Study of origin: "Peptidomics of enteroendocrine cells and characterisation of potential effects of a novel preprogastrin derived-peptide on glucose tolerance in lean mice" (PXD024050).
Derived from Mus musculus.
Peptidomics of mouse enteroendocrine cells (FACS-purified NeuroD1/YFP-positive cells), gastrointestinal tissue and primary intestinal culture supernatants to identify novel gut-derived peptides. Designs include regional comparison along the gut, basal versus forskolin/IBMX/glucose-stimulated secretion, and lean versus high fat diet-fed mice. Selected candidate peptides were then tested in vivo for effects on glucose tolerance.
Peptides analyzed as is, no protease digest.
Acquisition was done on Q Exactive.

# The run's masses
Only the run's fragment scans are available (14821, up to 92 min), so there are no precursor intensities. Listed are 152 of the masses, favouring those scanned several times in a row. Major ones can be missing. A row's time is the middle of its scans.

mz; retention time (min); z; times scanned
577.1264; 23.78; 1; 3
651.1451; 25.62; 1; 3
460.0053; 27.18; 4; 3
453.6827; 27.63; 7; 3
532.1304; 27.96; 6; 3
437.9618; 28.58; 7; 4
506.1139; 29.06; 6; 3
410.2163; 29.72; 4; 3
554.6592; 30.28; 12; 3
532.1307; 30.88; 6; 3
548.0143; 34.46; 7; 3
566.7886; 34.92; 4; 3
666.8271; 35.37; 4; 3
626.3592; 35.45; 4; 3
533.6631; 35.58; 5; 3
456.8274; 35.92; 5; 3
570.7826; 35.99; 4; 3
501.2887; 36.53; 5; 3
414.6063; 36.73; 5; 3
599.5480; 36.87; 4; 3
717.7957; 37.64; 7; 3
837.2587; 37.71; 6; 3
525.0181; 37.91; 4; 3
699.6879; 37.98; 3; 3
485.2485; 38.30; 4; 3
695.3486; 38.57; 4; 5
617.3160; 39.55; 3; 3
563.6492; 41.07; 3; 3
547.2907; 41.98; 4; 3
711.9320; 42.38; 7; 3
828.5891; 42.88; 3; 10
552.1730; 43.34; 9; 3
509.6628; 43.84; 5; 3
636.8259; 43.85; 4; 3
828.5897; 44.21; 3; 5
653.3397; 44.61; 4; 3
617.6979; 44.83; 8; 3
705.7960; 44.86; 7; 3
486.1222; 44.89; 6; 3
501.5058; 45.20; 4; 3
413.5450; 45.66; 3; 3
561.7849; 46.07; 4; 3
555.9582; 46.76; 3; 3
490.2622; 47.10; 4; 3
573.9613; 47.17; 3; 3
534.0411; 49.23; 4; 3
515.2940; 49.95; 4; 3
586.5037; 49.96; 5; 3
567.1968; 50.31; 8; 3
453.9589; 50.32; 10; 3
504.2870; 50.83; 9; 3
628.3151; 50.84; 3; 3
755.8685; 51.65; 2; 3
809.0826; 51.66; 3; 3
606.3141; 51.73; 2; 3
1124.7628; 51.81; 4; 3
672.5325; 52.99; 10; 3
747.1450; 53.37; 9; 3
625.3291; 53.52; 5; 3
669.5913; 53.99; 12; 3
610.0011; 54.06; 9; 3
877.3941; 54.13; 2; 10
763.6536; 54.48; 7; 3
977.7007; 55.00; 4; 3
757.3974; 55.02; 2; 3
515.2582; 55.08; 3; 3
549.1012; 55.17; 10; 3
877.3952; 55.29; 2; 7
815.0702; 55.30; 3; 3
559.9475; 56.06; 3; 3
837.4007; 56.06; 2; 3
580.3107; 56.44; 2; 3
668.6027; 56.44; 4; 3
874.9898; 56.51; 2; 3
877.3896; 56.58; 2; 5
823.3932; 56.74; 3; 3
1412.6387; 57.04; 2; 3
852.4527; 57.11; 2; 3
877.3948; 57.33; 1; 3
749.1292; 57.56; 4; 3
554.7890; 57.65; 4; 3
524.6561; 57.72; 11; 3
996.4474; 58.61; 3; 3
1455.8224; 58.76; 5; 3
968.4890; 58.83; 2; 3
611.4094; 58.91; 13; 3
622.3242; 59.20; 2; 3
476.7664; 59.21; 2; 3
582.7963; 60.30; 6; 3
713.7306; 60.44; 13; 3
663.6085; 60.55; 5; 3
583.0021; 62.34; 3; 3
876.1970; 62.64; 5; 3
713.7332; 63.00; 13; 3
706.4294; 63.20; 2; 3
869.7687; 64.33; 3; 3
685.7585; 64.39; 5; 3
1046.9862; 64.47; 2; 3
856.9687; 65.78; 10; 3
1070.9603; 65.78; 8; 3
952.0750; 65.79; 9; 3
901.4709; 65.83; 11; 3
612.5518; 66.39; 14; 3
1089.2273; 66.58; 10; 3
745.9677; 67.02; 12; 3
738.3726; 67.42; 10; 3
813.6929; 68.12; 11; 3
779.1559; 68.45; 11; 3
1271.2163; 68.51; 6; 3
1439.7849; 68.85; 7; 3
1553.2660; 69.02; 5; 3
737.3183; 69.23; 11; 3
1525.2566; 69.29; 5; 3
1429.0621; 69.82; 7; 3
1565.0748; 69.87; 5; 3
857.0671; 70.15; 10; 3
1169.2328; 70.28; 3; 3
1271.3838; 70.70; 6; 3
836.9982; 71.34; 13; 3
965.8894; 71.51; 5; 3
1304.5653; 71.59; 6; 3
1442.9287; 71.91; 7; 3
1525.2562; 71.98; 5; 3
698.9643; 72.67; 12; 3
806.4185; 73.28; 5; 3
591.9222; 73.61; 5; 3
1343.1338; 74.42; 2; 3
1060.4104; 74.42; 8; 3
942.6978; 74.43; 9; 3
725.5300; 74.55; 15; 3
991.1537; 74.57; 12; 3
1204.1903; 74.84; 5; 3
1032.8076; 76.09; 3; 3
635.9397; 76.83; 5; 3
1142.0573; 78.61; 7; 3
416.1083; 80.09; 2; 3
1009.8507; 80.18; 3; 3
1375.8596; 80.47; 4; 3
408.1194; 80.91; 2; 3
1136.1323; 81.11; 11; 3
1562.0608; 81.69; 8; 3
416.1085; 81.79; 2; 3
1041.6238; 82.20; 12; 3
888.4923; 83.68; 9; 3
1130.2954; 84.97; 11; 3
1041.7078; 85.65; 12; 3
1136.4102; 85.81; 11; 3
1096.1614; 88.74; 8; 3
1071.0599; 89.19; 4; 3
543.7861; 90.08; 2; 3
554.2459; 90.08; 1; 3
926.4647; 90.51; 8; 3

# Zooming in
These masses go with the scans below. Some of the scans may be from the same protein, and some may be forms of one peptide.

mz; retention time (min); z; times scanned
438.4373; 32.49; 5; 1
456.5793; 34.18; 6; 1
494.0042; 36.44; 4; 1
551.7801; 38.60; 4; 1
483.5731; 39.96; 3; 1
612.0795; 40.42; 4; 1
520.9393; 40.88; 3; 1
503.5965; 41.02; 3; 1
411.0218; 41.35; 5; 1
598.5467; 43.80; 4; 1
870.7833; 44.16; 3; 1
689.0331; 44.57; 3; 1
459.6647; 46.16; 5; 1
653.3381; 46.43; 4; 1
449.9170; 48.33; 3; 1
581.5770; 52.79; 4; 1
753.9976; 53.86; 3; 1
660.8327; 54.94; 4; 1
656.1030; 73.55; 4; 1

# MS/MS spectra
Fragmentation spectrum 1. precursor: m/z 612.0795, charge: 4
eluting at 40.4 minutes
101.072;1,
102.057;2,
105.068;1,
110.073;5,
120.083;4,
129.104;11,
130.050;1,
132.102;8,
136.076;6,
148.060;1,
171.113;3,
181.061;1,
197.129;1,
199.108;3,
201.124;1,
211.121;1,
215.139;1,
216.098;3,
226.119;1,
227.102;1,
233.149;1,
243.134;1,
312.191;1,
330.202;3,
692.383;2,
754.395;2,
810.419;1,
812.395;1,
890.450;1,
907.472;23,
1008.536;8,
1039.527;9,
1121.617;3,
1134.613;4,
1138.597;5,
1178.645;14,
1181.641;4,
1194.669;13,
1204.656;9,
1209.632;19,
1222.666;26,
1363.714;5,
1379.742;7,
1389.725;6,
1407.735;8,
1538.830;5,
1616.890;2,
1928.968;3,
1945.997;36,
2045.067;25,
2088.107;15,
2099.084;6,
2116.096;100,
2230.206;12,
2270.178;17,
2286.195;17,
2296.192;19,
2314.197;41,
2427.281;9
Top hit: SQLHRGLDARPEVTRNDVAPTL (fairly high, 90%)
Source protein: Cadherin-1 (Cdh1, P09803)
Fragment annotation: 2116.096: b19; 2314.197: b21; 1945.997: b17; 2045.067: b18; 907.472: b8; 2296.192: b21-H2O; 2286.195: a21; 2088.107: a19; 2230.206: y20; 132.102: y1; 2099.084: b19-NH3; 1538.830: y14; 110.073: Imm-H; 1134.613: b10; 1928.968: b17-NH3; 199.108: int(PT); 330.202: y3; 171.113: int(GL); 216.098: b2; 312.191: y3-H2O; 227.102: int(PE); 215.139: y2-H2O; 233.149: y2; 101.072: Imm-Q; 890.450: b8-NH3; 201.124: int(VT)

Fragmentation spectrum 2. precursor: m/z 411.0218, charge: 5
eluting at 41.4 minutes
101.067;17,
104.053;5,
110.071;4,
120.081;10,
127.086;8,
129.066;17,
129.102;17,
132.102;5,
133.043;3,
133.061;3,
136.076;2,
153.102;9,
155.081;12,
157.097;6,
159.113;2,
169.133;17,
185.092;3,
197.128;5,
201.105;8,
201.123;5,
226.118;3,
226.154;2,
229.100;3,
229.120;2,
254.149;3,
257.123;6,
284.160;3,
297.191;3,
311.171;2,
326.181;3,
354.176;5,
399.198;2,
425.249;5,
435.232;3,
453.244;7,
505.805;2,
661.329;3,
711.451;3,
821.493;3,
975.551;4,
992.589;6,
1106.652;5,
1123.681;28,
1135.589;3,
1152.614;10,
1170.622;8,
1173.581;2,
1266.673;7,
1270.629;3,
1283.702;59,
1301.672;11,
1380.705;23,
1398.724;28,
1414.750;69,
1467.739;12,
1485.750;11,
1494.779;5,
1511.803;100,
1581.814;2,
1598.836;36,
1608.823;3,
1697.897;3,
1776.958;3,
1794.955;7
Top hit: GAAGPVSPMC[+57.0215]PGRIRHFKI (high, 99%)
Source protein: Alpha-2-HS-glycoprotein (Ahsg, P29699)
Fragment annotation: 1511.803: y12; 1414.750: y11; 1283.702: y10; 1598.836: y13; 1123.681: y9; 129.066: b2; 169.133: int(PV-CO); 155.081: int(GP); 120.081: Imm-F; 127.086: int(GP-CO); 201.105: int(PM-CO); 453.244: b6; 1794.955: y15; 1266.673: y10-NH3; 257.123: b4; 157.097: int(SP-CO); 1106.652: y9-NH3; 197.128: int(PV); 132.102: y1; 1494.779: y12-NH3; 354.176: b5; 104.053: Imm-M; 425.249: a6; 110.071: Imm-H; 1776.958: y15-H2O; 185.092: int(SP); 1697.897: y14; 254.149: int(GPV); 226.118: int(AGP); 229.100: int(PM); 326.181: a5; 284.160: int(PVS); 133.043: Imm-C(cam); 435.232: b6-H2O; 1581.814: y13-NH3

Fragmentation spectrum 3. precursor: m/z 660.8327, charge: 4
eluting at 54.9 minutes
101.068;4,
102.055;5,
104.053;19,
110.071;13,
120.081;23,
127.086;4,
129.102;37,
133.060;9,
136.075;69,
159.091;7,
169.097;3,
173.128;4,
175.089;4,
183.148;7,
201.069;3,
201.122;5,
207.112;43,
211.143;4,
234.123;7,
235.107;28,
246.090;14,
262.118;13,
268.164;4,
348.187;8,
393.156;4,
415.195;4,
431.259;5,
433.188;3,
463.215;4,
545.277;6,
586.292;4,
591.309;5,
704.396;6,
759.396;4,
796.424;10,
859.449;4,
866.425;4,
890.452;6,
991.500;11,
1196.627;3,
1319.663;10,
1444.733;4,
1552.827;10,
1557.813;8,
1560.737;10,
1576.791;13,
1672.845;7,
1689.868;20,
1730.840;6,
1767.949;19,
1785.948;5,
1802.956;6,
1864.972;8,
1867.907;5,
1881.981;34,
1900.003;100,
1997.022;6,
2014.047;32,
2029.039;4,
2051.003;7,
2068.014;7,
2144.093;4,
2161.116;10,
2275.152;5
Top hit: YAMNFNPIISRNDITGELKDSKN (high, 99%)
Source protein: NAD(P)H dehydrogenase [quinone] 1 (Nqo1, Q64669)
Fragment annotation: 1900.003: y17; 136.075: Imm-Y; 207.112: a2; 1881.981: y17-H2O; 2014.047: y18; 235.107: b2; 120.081: Imm-F; 1689.868: y15; 104.053: Imm-M; 246.090: int(MN); 1576.791: y14; 262.118: int(NF); 991.500: y9; 2161.116: y19; 133.060: y1; 348.187: y3; 183.148: int(PI-CO); 234.123: int(NF-CO); 1672.845: y15-NH3; 1802.956: y16; 1997.022: y18-NH3; 890.452: y8; 704.396: y6; 591.309: y5; 2275.152: y20; 102.055: Imm-E; 201.122: int(IS); 2144.093: y19-NH3; 393.156: int(MNF); 173.128: int(IS-CO); 211.143: int(PI); 463.215: y4

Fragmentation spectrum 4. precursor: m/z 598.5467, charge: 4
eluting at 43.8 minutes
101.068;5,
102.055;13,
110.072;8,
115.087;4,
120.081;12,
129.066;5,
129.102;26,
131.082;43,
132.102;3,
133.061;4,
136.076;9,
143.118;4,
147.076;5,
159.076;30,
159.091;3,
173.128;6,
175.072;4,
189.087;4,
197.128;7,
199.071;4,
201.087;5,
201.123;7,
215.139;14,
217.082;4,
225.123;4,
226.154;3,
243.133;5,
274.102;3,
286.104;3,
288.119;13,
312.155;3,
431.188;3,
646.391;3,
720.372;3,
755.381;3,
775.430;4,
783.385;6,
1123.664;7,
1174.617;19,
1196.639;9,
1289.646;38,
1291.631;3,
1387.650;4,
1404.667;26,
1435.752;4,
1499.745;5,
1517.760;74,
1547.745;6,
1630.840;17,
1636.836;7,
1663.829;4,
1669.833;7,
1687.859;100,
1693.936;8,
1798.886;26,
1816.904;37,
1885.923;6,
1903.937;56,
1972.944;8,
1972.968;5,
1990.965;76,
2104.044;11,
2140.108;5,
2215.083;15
Top hit: SAELSSEGILDDRNEEKRITE (high, 99%)
Source protein: Ezrin (Ezr, P26040)
Fragment annotation: 1687.859: y14; 1990.965: y17; 1517.760: y12; 1903.937: y16; 131.082: a2; 1289.646: y10; 1816.904: y15; 159.076: b2; 1404.667: y11; 1798.886: y15-H2O; 1174.617: y9; 1630.840: y13; 2215.083: y19-H2O; 215.139: int(IT); 288.119: b3; 102.055: Imm-E; 2104.044: y18; 197.128: int(IT-H2O); 201.123: int(LS); 1885.923: y16-H2O; 173.128: int(LS-CO); 1972.968: y17-H2O; 1499.745: y12-H2O; 243.133: int(EL); 201.087: int(AE); 147.076: int(SS-CO); 775.430: y6; 217.082: int(SE); 175.072: int(SS); 189.087: int(SE-CO); 1387.650: y11-NH3; 225.123: int(EL-H2O); 199.071: int(SE-H2O); 646.391: y5; 274.102: int(SEG)

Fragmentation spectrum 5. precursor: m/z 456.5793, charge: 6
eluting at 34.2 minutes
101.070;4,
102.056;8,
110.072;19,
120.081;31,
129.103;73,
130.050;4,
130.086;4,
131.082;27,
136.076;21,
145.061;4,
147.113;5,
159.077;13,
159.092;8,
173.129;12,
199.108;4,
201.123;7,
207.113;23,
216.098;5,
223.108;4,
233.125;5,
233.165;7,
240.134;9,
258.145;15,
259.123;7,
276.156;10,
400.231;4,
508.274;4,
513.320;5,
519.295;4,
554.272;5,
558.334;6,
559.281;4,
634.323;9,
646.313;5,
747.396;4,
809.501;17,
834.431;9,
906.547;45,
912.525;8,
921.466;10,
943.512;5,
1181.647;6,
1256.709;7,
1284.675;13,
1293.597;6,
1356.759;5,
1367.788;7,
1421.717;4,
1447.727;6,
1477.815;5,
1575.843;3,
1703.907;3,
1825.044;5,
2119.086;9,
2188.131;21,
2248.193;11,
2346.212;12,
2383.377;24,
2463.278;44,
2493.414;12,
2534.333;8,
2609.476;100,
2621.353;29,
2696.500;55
Top hit: LSASQKALKEKEKADWSSLSRDEK (high, 99%)
Source protein: Cytochrome c oxidase subunit 4 isoform 1, mitochondrial (Cox4i1, P19783)
Fragment annotation: 129.103: y1-H2O; 2463.278: y21; 2621.353: y23; 2188.131: b20; 258.145: y2-H2O; 173.129: a2; 2248.193: y19; 276.156: y2; 921.466: y8; 834.431: y7; 634.323: y5; 2534.333: y22; 159.092: Imm-W; 102.056: Imm-E; 201.123: b2; 1293.597: y11; 554.272: y9 2+; 147.113: y1; 130.086: y1-NH3; 1421.717: y12; 747.396: y6; 101.070: Imm-Q; 400.231: b8 2+

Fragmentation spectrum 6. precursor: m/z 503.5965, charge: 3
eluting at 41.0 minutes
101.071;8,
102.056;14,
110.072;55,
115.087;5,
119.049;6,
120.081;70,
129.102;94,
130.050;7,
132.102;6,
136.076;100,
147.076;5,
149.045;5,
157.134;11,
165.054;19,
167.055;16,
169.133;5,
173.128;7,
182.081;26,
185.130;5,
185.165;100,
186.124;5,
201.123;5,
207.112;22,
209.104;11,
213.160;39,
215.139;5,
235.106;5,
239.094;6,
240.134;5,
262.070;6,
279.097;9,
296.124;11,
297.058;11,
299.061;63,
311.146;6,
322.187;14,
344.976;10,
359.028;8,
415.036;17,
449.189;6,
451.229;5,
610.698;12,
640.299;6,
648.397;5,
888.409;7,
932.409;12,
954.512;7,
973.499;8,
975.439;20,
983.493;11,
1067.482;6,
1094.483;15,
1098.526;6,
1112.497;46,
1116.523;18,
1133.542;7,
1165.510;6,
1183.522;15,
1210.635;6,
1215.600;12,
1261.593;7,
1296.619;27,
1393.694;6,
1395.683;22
Top hit: IVLAHSEKTSFNY (high, 99%)
Source protein: NAD(P)H dehydrogenase [quinone] 1 (Nqo1, Q64669)
Fragment annotation: 136.076: Imm-Y; 185.165: a2; 120.081: Imm-F; 110.072: Imm-H; 1112.497: y9; 213.160: b2; 1296.619: y11; 182.081: y1; 1395.683: y12; 207.112: int(SF-CO); 975.439: y8; 1094.483: y9-H2O; 322.187: int(LAH); 102.056: Imm-E; 296.124: y2; 209.104: int(AH); 157.134: int(LA-CO); 279.097: y2-NH3; 888.409: y7; 640.299: y11-NH3 2+; 185.130: int(LA); 235.106: int(SF)

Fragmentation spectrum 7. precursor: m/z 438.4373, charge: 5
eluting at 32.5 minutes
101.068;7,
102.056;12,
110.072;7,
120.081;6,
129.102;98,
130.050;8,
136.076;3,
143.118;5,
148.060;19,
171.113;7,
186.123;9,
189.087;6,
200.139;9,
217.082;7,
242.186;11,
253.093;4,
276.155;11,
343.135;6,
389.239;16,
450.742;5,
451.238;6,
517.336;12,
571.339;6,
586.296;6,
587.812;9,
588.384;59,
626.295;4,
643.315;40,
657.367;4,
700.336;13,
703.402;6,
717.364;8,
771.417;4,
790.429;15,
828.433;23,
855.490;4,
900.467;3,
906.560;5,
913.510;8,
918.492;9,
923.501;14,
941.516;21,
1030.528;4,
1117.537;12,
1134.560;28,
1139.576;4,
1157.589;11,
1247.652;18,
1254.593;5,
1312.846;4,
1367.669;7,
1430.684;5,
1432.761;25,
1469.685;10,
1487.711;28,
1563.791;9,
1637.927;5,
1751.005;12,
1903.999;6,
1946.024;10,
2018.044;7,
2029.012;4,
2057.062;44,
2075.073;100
Top hit: LGNIRSDGKISEQSDAKLKE (high, 99%)
Source protein: ATP synthase F(1) complex subunit alpha, mitochondrial (Atp5f1a, Q03265)
Fragment annotation: 2075.073: y19; 2057.062: y19-H2O; 1134.560: y10; 1432.761: y13; 941.516: b9; 148.060: y1; 1247.652: y11; 389.239: y3; 790.429: y7; 923.501: b9-H2O; 1117.537: y10-NH3; 102.056: Imm-E; 517.336: y4; 276.155: y2; 242.186: int(KI); 918.492: y8; 200.139: int(AK); 186.123: int(GK); 130.050: y1-H2O; 217.082: int(SE); 2018.044: y18; 171.113: b2; 571.339: y5-NH3; 189.087: int(SE-CO); 451.238: y8-NH3 2+; 703.402: y6; 1903.999: y17; 450.742: y8-H2O 2+; 143.118: a2; 900.467: b17 2+

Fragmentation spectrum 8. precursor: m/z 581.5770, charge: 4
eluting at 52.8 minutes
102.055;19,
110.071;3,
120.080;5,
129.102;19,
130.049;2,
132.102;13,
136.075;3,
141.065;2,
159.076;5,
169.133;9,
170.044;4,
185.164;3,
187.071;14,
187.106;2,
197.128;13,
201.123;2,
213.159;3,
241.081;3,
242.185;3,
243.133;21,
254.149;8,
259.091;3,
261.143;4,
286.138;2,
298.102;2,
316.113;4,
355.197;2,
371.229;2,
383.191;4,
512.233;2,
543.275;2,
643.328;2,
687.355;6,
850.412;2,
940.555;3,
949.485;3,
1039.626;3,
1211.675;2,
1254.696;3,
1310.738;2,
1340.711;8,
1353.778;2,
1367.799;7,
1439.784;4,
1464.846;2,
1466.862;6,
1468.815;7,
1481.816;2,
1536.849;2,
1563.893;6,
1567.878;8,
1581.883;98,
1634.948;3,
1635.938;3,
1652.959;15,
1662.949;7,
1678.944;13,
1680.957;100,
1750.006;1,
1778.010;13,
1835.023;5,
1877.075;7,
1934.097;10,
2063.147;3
Top hit: IKEGDVVKRTGAIVDVPVGEEL (high, 99%)
Source protein: ATP synthase F(1) complex subunit alpha, mitochondrial (Atp5f1a, Q03265)
Fragment annotation: 1680.957: b16; 1581.883: b15; 243.133: y2-H2O; 102.055: Imm-E; 1652.959: a16; 187.071: int(EG); 132.102: y1; 1778.010: b17; 197.128: int(VP); 1934.097: b19; 169.133: int(VP-CO); 254.149: int(PVG); 1662.949: b16-H2O; 1877.075: b18; 1367.799: b13; 1466.862: b14; 159.076: int(TG); 383.191: int(PVGE); 316.113: int(GEE); 261.143: y2; 213.159: int(IV); 242.185: b2; 2063.147: b20; 185.164: int(IV-CO); 241.081: int(EE-H2O); 259.091: int(EE); 543.275: b5; 141.065: int(TG-H2O); 298.102: int(GEE-H2O); 512.233: int(PVGEE); 371.229: b3; 286.138: int(VGE); 643.328: y6; 1750.006: a17

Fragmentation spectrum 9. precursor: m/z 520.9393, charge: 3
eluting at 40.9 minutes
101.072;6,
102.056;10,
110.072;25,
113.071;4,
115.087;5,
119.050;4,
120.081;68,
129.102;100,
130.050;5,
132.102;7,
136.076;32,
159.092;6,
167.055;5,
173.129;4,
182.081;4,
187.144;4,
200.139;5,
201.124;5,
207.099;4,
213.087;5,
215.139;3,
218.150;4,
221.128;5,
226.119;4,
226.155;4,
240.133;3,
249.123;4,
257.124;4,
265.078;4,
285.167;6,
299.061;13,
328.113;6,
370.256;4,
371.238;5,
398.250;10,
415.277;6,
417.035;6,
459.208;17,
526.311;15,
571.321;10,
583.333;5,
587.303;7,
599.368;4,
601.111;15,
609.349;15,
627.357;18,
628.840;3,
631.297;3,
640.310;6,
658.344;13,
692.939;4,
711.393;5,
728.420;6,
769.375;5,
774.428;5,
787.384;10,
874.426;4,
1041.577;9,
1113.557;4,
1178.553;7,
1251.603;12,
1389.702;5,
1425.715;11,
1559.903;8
Top hit: RQIQTFEAKPDDL (high, 99%)
Source protein: Sulfotransferase 1C2 (Sult1c2, Q9D939)
Fragment annotation: 120.081: Imm-F; 627.357: b5; 459.208: y4; 526.311: b4; 609.349: b5-H2O; 658.344: y6; 398.250: b3; 787.384: y7; 102.056: Imm-E; 587.303: y5; 132.102: y1; 101.072: Imm-Q; 328.113: int(PDD); 285.167: b2; 769.375: y7-H2O; 774.428: b6; 370.256: a3

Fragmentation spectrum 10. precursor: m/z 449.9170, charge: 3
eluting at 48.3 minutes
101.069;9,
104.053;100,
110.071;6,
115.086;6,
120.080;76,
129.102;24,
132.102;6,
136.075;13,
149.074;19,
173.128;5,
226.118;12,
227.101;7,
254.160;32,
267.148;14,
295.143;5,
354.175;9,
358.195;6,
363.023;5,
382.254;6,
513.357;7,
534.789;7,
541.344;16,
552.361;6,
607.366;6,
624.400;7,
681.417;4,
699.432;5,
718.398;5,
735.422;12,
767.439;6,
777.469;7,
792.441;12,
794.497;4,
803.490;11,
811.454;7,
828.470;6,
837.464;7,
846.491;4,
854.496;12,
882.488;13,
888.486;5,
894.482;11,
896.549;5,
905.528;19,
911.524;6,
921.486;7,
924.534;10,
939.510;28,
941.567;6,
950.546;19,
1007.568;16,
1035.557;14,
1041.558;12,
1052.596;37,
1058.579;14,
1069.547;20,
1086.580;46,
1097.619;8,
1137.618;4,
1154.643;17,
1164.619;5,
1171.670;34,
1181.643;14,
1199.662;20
Top hit: RPKPQQFFGLM-[-0.9840] (fairly high, 95%)
Source protein: Protachykinin-1 (Tac1, P41539)
Fragment annotation: 104.053: Imm-M; 120.080: Imm-F; 1086.580: b9; 1171.670: a10; 254.160: b2; 1199.662: b10; 1069.547: b9-NH3; 149.074: y1; 1058.579: a9; 1181.643: b10-H2O; 267.148: int(FF-CO); 882.488: b7; 226.118: int(PQ); 854.496: a7; 735.422: b6; 354.175: int(PQQ); 534.789: b9-H2O 2+; 607.366: b5; 382.254: b3; 295.143: int(FF); 718.398: b6-NH3

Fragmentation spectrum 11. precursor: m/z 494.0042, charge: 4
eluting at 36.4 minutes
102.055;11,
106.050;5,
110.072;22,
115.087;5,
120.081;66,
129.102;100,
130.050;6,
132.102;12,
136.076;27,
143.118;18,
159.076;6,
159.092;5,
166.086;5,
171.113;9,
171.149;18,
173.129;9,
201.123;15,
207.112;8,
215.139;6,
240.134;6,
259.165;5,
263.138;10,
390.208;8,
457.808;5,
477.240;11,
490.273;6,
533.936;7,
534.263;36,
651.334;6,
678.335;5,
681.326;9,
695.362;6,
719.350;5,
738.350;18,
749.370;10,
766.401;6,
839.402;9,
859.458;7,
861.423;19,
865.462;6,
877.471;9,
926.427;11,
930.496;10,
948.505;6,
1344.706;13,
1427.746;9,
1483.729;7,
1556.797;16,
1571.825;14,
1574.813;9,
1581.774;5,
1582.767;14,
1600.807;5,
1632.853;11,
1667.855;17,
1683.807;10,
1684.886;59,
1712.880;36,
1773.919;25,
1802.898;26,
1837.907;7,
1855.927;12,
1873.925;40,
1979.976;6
Top hit: VAYRPGGFKASTGFGSNTR (high, 99%)
Source protein: Claudin-18 (Cldn18, P56857)
Fragment annotation: 120.081: Imm-F; 1873.925: y18; 534.263: y5; 136.076: Imm-Y; 1802.898: y17; 143.118: a2; 738.350: y7; 1855.927: y18-H2O; 926.427: y9; 477.240: y4; 681.326: y6; 171.113: b2; 839.402: y8; 390.208: y3; 1483.729: y15; 490.273: b4

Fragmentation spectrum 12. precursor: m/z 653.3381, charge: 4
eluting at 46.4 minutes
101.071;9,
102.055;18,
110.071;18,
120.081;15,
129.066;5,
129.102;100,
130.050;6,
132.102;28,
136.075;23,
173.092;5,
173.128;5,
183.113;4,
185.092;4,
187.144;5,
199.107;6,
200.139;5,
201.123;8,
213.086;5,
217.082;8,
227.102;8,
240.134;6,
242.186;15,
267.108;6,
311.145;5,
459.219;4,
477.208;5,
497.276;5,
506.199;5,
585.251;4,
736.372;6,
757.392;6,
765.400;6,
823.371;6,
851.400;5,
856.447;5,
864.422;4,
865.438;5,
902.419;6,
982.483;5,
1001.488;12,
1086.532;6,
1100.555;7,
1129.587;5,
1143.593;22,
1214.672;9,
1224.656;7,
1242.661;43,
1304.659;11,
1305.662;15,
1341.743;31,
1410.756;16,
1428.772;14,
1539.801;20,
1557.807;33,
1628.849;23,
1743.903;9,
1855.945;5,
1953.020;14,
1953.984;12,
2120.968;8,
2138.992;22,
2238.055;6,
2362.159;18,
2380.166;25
Top hit: IKTIETRDGEVVSEATQQQHEVL (high, 98%)
Source protein: Desmin (Des, P31001)
Fragment annotation: 1242.661: b11; 1557.807: b14; 1341.743: b12; 132.102: y1; 2380.166: b21; 1628.849: b15; 1143.593: b10; 1539.801: b14-H2O; 102.055: Imm-E; 110.071: Imm-H; 2362.159: b21-H2O; 1410.756: b13-H2O; 1305.662: p 2+; 242.186: b2; 1428.772: b13; 1214.672: a11; 101.071: Imm-Q; 217.082: int(SE); 1224.656: b11-H2O; 736.372: y6-NH3; 240.134: y4-H2O 2+; 267.108: int(HE); 497.276: y4; 173.092: int(AT); 865.438: b16 2+; 982.483: y8; 856.447: b16-H2O 2+; 864.422: y7-NH3

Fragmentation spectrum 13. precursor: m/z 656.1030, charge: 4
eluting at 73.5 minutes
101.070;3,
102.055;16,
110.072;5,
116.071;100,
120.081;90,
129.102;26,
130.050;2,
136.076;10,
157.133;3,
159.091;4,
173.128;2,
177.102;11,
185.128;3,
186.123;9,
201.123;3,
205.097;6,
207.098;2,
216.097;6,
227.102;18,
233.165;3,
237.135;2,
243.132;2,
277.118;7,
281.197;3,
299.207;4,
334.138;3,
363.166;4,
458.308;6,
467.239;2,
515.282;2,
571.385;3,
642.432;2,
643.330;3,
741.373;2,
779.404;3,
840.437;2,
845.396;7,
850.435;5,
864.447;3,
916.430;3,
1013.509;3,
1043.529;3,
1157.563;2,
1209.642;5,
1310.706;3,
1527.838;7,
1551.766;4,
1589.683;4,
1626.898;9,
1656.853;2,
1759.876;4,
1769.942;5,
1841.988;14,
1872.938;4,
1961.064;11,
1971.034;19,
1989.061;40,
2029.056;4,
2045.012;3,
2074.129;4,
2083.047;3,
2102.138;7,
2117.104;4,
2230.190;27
Top hit: GKISEQSDAKLKEIVTNFLAGFEP (high, 99%)
Source protein: ATP synthase F(1) complex subunit alpha, mitochondrial (Atp5f1a, Q03265)
Fragment annotation: 116.071: y1; 120.081: Imm-F; 1989.061: b18; 2230.190: b21; 1971.034: b18-H2O; 227.102: y2-H2O; 102.055: Imm-E; 1841.988: b17; 177.102: int(GF-CO); 1961.064: a18; 186.123: b2; 1626.898: b15; 2102.138: b19; 277.118: int(FE); 845.396: b8; 1527.838: b14; 205.097: int(GF); 216.097: int(QS); 1209.642: y22-H2O 2+; 299.207: b3; 363.166: int(TNF); 201.123: int(IS); 281.197: b3-H2O; 157.133: int(LA-CO); 643.330: b6; 334.138: int(GFE); 185.128: int(LA); 916.430: b9; 101.070: Imm-Q; 243.132: int(EI); 515.282: b5; 173.128: int(IS-CO)

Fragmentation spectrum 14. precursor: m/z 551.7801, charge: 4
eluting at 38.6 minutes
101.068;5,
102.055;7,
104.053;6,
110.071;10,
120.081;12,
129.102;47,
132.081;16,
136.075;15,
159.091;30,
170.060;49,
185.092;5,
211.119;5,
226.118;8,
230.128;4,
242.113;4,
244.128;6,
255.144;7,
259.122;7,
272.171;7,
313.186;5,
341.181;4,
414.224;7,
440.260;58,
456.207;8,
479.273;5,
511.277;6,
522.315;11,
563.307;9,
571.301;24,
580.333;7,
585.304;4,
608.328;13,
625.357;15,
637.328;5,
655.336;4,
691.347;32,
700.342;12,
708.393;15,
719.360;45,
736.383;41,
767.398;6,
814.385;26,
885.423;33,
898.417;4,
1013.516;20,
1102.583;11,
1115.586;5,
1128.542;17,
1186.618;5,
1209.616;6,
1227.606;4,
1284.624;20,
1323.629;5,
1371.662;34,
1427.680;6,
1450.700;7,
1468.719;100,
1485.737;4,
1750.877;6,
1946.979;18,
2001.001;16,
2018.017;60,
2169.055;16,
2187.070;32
Top hit: WARPPQPSGVDKANEMPAPR (high, 99%)
Source protein: Sulfotransferase 1C2 (Sult1c2, Q9D939)
Fragment annotation: 1468.719: y14; 2018.017: y19; 440.260: y4; 719.360: b6-NH3; 736.383: b6; 1371.662: y13; 885.423: y8; 159.091: Imm-W; 814.385: y7; 571.301: y5; 1013.516: y9; 1284.624: y12; 1946.979: y18; 1128.542: y10; 2001.001: y19-NH3; 708.393: a6; 608.328: b5; 700.342: y6; 226.118: int(PQ); 456.207: int(PSGVD); 255.144: y2-NH3; 272.171: y2; 102.055: Imm-E; 1450.700: y14-H2O; 580.333: a5; 414.224: b3; 244.128: int(DK); 104.053: Imm-M; 511.277: b4; 185.092: int(PS); 479.273: int(RPPQ); 1227.606: y11; 242.113: int(PSG); 341.181: int(PSGV); 230.128: a2

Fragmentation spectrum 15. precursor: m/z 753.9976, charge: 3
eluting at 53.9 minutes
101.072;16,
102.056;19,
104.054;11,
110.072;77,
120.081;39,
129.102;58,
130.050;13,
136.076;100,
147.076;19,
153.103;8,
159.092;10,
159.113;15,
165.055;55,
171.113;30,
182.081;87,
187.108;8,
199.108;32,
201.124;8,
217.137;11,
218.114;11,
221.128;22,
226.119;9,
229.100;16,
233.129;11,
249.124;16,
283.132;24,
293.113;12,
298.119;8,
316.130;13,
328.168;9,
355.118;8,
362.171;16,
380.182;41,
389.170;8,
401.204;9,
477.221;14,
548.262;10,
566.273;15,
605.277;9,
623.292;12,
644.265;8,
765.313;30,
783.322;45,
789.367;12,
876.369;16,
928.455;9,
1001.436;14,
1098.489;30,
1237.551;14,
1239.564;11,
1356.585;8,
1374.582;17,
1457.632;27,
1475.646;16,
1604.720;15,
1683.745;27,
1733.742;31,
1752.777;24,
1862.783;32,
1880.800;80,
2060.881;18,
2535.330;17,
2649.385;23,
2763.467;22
Top hit: EWLHGC[+57.0215]PPPYHTFEEPTY (high, 99%)
Source protein: Cytochrome c oxidase subunit 1 (Mtco1, P00397)
Fragment annotation: 136.076: Imm-Y; 182.081: y1; 1880.800: b15; 110.072: Imm-H; 783.322: b6; 380.182: y3; 120.081: Imm-F; 1862.783: b15-H2O; 199.108: int(PT); 1733.742: b14-H2O; 765.313: b6-H2O; 171.113: int(PT-CO); 1457.632: b12-H2O; 283.132: y2; 221.128: int(TF-CO); 102.056: a1; 2060.881: b17-H2O; 1374.582: b11; 249.124: int(TF); 1475.646: b12; 362.171: y3-H2O; 876.369: b14 2+; 1604.720: b13-H2O; 566.273: b4; 1237.551: b10; 316.130: b2; 623.292: b5; 159.092: Imm-W; 548.262: b4-H2O; 605.277: b5-H2O; 298.119: b2-H2O; 355.118: int(HGC[+57.0215]); 1356.585: b11-H2O

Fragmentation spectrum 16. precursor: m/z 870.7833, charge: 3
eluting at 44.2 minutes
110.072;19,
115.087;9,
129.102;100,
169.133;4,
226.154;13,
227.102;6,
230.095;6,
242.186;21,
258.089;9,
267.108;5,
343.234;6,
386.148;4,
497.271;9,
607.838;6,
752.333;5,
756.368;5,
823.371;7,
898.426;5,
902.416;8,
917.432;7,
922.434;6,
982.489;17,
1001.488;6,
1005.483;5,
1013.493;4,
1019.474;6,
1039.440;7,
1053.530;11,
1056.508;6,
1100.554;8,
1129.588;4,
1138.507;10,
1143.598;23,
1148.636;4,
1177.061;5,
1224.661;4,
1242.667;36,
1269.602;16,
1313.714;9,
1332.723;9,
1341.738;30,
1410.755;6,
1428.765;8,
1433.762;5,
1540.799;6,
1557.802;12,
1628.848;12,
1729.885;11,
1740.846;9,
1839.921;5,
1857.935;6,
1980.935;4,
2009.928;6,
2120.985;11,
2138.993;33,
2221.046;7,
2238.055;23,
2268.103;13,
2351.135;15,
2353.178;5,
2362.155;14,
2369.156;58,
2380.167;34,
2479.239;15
The same neutral mass as scan 12, at another charge, but 2 min earlier. The peaks in common include that scan's b11, b12, b13, b14, b15, b21, y4 and y8.
Top hit: IKTIETRDGEVVSEATQQQHEVL (high, 99%)
Source protein: Desmin (Des, P31001)
Fragment annotation: 2369.156: y21; 1242.667: b11; 2380.167: b21; 1341.738: b12; 1143.598: b10; 242.186: b2; 110.072: Imm-H; 982.489: y8; 1269.602: y11; 2351.135: y21-H2O; 2479.239: b22; 2362.155: b21-H2O; 2268.103: y20; 1628.848: b15; 1557.802: b14; 1053.530: y9; 1729.885: b16; 497.271: y4; 1428.765: b13; 1857.935: b17; 343.234: b3; 1410.755: b13-H2O; 267.108: int(HE); 1224.661: b11-H2O; 1013.493: y18 2+

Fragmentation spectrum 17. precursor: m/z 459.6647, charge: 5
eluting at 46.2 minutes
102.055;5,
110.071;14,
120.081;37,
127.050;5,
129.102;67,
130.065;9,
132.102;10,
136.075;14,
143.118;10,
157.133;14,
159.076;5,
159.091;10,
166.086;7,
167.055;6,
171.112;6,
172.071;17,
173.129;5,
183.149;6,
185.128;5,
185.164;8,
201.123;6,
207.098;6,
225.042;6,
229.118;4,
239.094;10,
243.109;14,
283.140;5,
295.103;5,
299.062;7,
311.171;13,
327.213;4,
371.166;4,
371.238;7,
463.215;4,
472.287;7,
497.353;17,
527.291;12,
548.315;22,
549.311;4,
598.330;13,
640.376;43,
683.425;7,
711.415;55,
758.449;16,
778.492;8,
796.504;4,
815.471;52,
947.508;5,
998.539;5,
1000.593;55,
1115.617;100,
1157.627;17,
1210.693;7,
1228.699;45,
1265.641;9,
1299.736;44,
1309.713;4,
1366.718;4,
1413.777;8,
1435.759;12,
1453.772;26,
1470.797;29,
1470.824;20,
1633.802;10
Top hit: LGRVVDALGNAIDGKGPIGSKTR (high, 99%)
Source protein: ATP synthase F(1) complex subunit alpha, mitochondrial (Atp5f1a, Q03265)
Fragment annotation: 1115.617: y11; 711.415: b7; 1000.593: y10; 815.471: y8; 1228.699: y12; 1299.736: y13; 640.376: b6; 1470.797: y15; 1453.772: y15-NH3; 548.315: y5; 172.071: int(GN); 758.449: y7; 243.109: int(GNA); 157.133: int(AL-CO); 143.118: a2; 1413.777: y14; 1210.693: y12-H2O; 472.287: y9 2+; 171.112: b2; 201.123: int(ID-CO); 185.128: int(AL); 549.311: y11-H2O 2+; 327.213: b3; 229.118: int(ID)

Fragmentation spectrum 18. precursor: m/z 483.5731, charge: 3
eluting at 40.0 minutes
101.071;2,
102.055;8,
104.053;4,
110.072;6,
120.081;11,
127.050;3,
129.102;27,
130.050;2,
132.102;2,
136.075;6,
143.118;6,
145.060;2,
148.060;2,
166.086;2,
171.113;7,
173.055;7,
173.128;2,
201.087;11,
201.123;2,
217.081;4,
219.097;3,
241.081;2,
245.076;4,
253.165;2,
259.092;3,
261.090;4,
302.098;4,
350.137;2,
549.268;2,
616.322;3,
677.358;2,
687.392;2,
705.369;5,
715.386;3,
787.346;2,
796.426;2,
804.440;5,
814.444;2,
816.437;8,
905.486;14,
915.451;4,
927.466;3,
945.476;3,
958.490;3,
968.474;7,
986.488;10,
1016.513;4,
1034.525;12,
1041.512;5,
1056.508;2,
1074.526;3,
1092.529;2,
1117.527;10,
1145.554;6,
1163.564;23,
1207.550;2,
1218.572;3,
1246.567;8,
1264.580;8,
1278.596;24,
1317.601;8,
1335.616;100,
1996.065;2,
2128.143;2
Top hit: LGDEETVRKAMEA (high, 99%)
Source protein: Phosphoglycerate mutase 1 (Pgam1, Q9DBJ1) (or a close relative)
Fragment annotation: 1335.616: y12; 1278.596: y11; 1163.564: y10; 905.486: y8; 1034.525: y9; 201.087: y2-H2O; 1317.601: y12-H2O; 102.055: Imm-E; 171.113: b2; 173.055: int(GD); 1145.554: y10-H2O; 143.118: a2; 705.369: y6; 804.440: y7; 261.090: int(ME); 245.076: int(DE); 302.098: int(GDE); 104.053: Imm-M; 217.081: int(DE-CO); 1016.513: y9-H2O; 219.097: y2; 259.092: int(EE); 549.268: y5; 350.137: y3; 145.060: int(GD-CO); 173.128: int(TV-CO); 241.081: int(EE-H2O); 201.123: int(TV)

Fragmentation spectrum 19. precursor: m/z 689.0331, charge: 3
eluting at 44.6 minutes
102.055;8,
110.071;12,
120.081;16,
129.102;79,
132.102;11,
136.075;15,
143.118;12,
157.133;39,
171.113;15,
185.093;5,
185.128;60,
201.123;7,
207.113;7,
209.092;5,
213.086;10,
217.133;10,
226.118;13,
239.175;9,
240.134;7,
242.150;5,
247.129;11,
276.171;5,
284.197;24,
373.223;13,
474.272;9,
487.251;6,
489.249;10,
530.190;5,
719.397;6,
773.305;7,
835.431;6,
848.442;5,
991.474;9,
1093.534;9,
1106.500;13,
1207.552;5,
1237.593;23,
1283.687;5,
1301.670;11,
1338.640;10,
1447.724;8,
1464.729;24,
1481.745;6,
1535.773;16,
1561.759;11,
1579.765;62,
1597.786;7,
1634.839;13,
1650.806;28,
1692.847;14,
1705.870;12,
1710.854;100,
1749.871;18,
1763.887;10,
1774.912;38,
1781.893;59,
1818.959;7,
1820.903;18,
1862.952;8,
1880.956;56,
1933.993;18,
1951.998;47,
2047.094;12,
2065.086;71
Top hit: IAVAPFKTPKEKEESYDL (fairly high, 90%)
Source protein: Glutathione S-transferase A4 (Gsta4, P24472)
Fragment annotation: 1710.854: y14; 2065.086: p; 185.128: b2; 1781.893: y15; 1880.956: y16; 1951.998: y17; 157.133: a2; 284.197: b3; 1237.593: y10; 1933.993: b17; 120.081: Imm-F; 171.113: int(AV); 136.075: Imm-Y; 1692.847: y14-H2O; 373.223: int(PFK); 143.118: int(AV-CO); 247.129: y2; 132.102: y1; 1338.640: y11; 1763.887: y15-H2O; 474.272: int(PFKT); 1862.952: y16-H2O; 102.055: Imm-E; 1818.959: b16; 242.150: int(AVA); 276.171: int(FK)

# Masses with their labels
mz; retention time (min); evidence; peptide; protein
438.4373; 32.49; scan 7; LGNIRSDGKISEQSDAKLKE; Atp5f1a
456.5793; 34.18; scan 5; LSASQKALKEKEKADWSSLSRDEK; Cox4i1
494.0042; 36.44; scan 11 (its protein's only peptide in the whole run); VAYRPGGFKASTGFGSNTR; Cldn18 (rests on one peptide)
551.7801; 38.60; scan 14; WARPPQPSGVDKANEMPAPR; Sult1c2
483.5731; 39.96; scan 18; LGDEETVRKAMEA; Pgam1 (or a close relative)
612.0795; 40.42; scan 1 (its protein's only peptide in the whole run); SQLHRGLDARPEVTRNDVAPTL; Cdh1 (rests on one peptide)
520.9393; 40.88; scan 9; RQIQTFEAKPDDL; Sult1c2
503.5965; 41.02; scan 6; IVLAHSEKTSFNY; Nqo1
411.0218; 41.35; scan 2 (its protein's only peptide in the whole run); GAAGPVSPMC[+57.0215]PGRIRHFKI; Ahsg (rests on one peptide)
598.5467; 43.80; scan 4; SAELSSEGILDDRNEEKRITE; Ezr
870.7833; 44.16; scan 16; IKTIETRDGEVVSEATQQQHEVL; Des
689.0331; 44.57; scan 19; IAVAPFKTPKEKEESYDL; Gsta4
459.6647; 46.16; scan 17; LGRVVDALGNAIDGKGPIGSKTR; Atp5f1a
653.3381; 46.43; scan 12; IKTIETRDGEVVSEATQQQHEVL; Des
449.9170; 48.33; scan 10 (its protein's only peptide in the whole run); RPKPQQFFGLM-[-0.9840]; Tac1 (rests on one peptide)
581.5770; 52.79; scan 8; IKEGDVVKRTGAIVDVPVGEEL; Atp5f1a
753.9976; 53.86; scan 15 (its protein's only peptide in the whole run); EWLHGC[+57.0215]PPPYHTFEEPTY; Mtco1 (rests on one peptide)
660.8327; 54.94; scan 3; YAMNFNPIISRNDITGELKDSKN; Nqo1
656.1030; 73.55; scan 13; GKISEQSDAKLKEIVTNFLAGFEP; Atp5f1a

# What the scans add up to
- Scans 3 and 6: 2 peptides of NAD(P)H dehydrogenase [quinone] 1 (Nqo1, Q64669). These scans cover residues 8-20 and 43-65 of its 274 residues.
- Scans 7, 8, 13 and 17: 4 peptides of ATP synthase F(1) complex subunit alpha, mitochondrial (Atp5f1a, Q03265). These scans cover residues 125-169 and 523-553 of its 553 residues.
- Scans 9 and 14: 2 peptides of Sulfotransferase 1C2 (Sult1c2, Q9D939). These scans cover residues 30-42 and 85-104 of its 296 residues.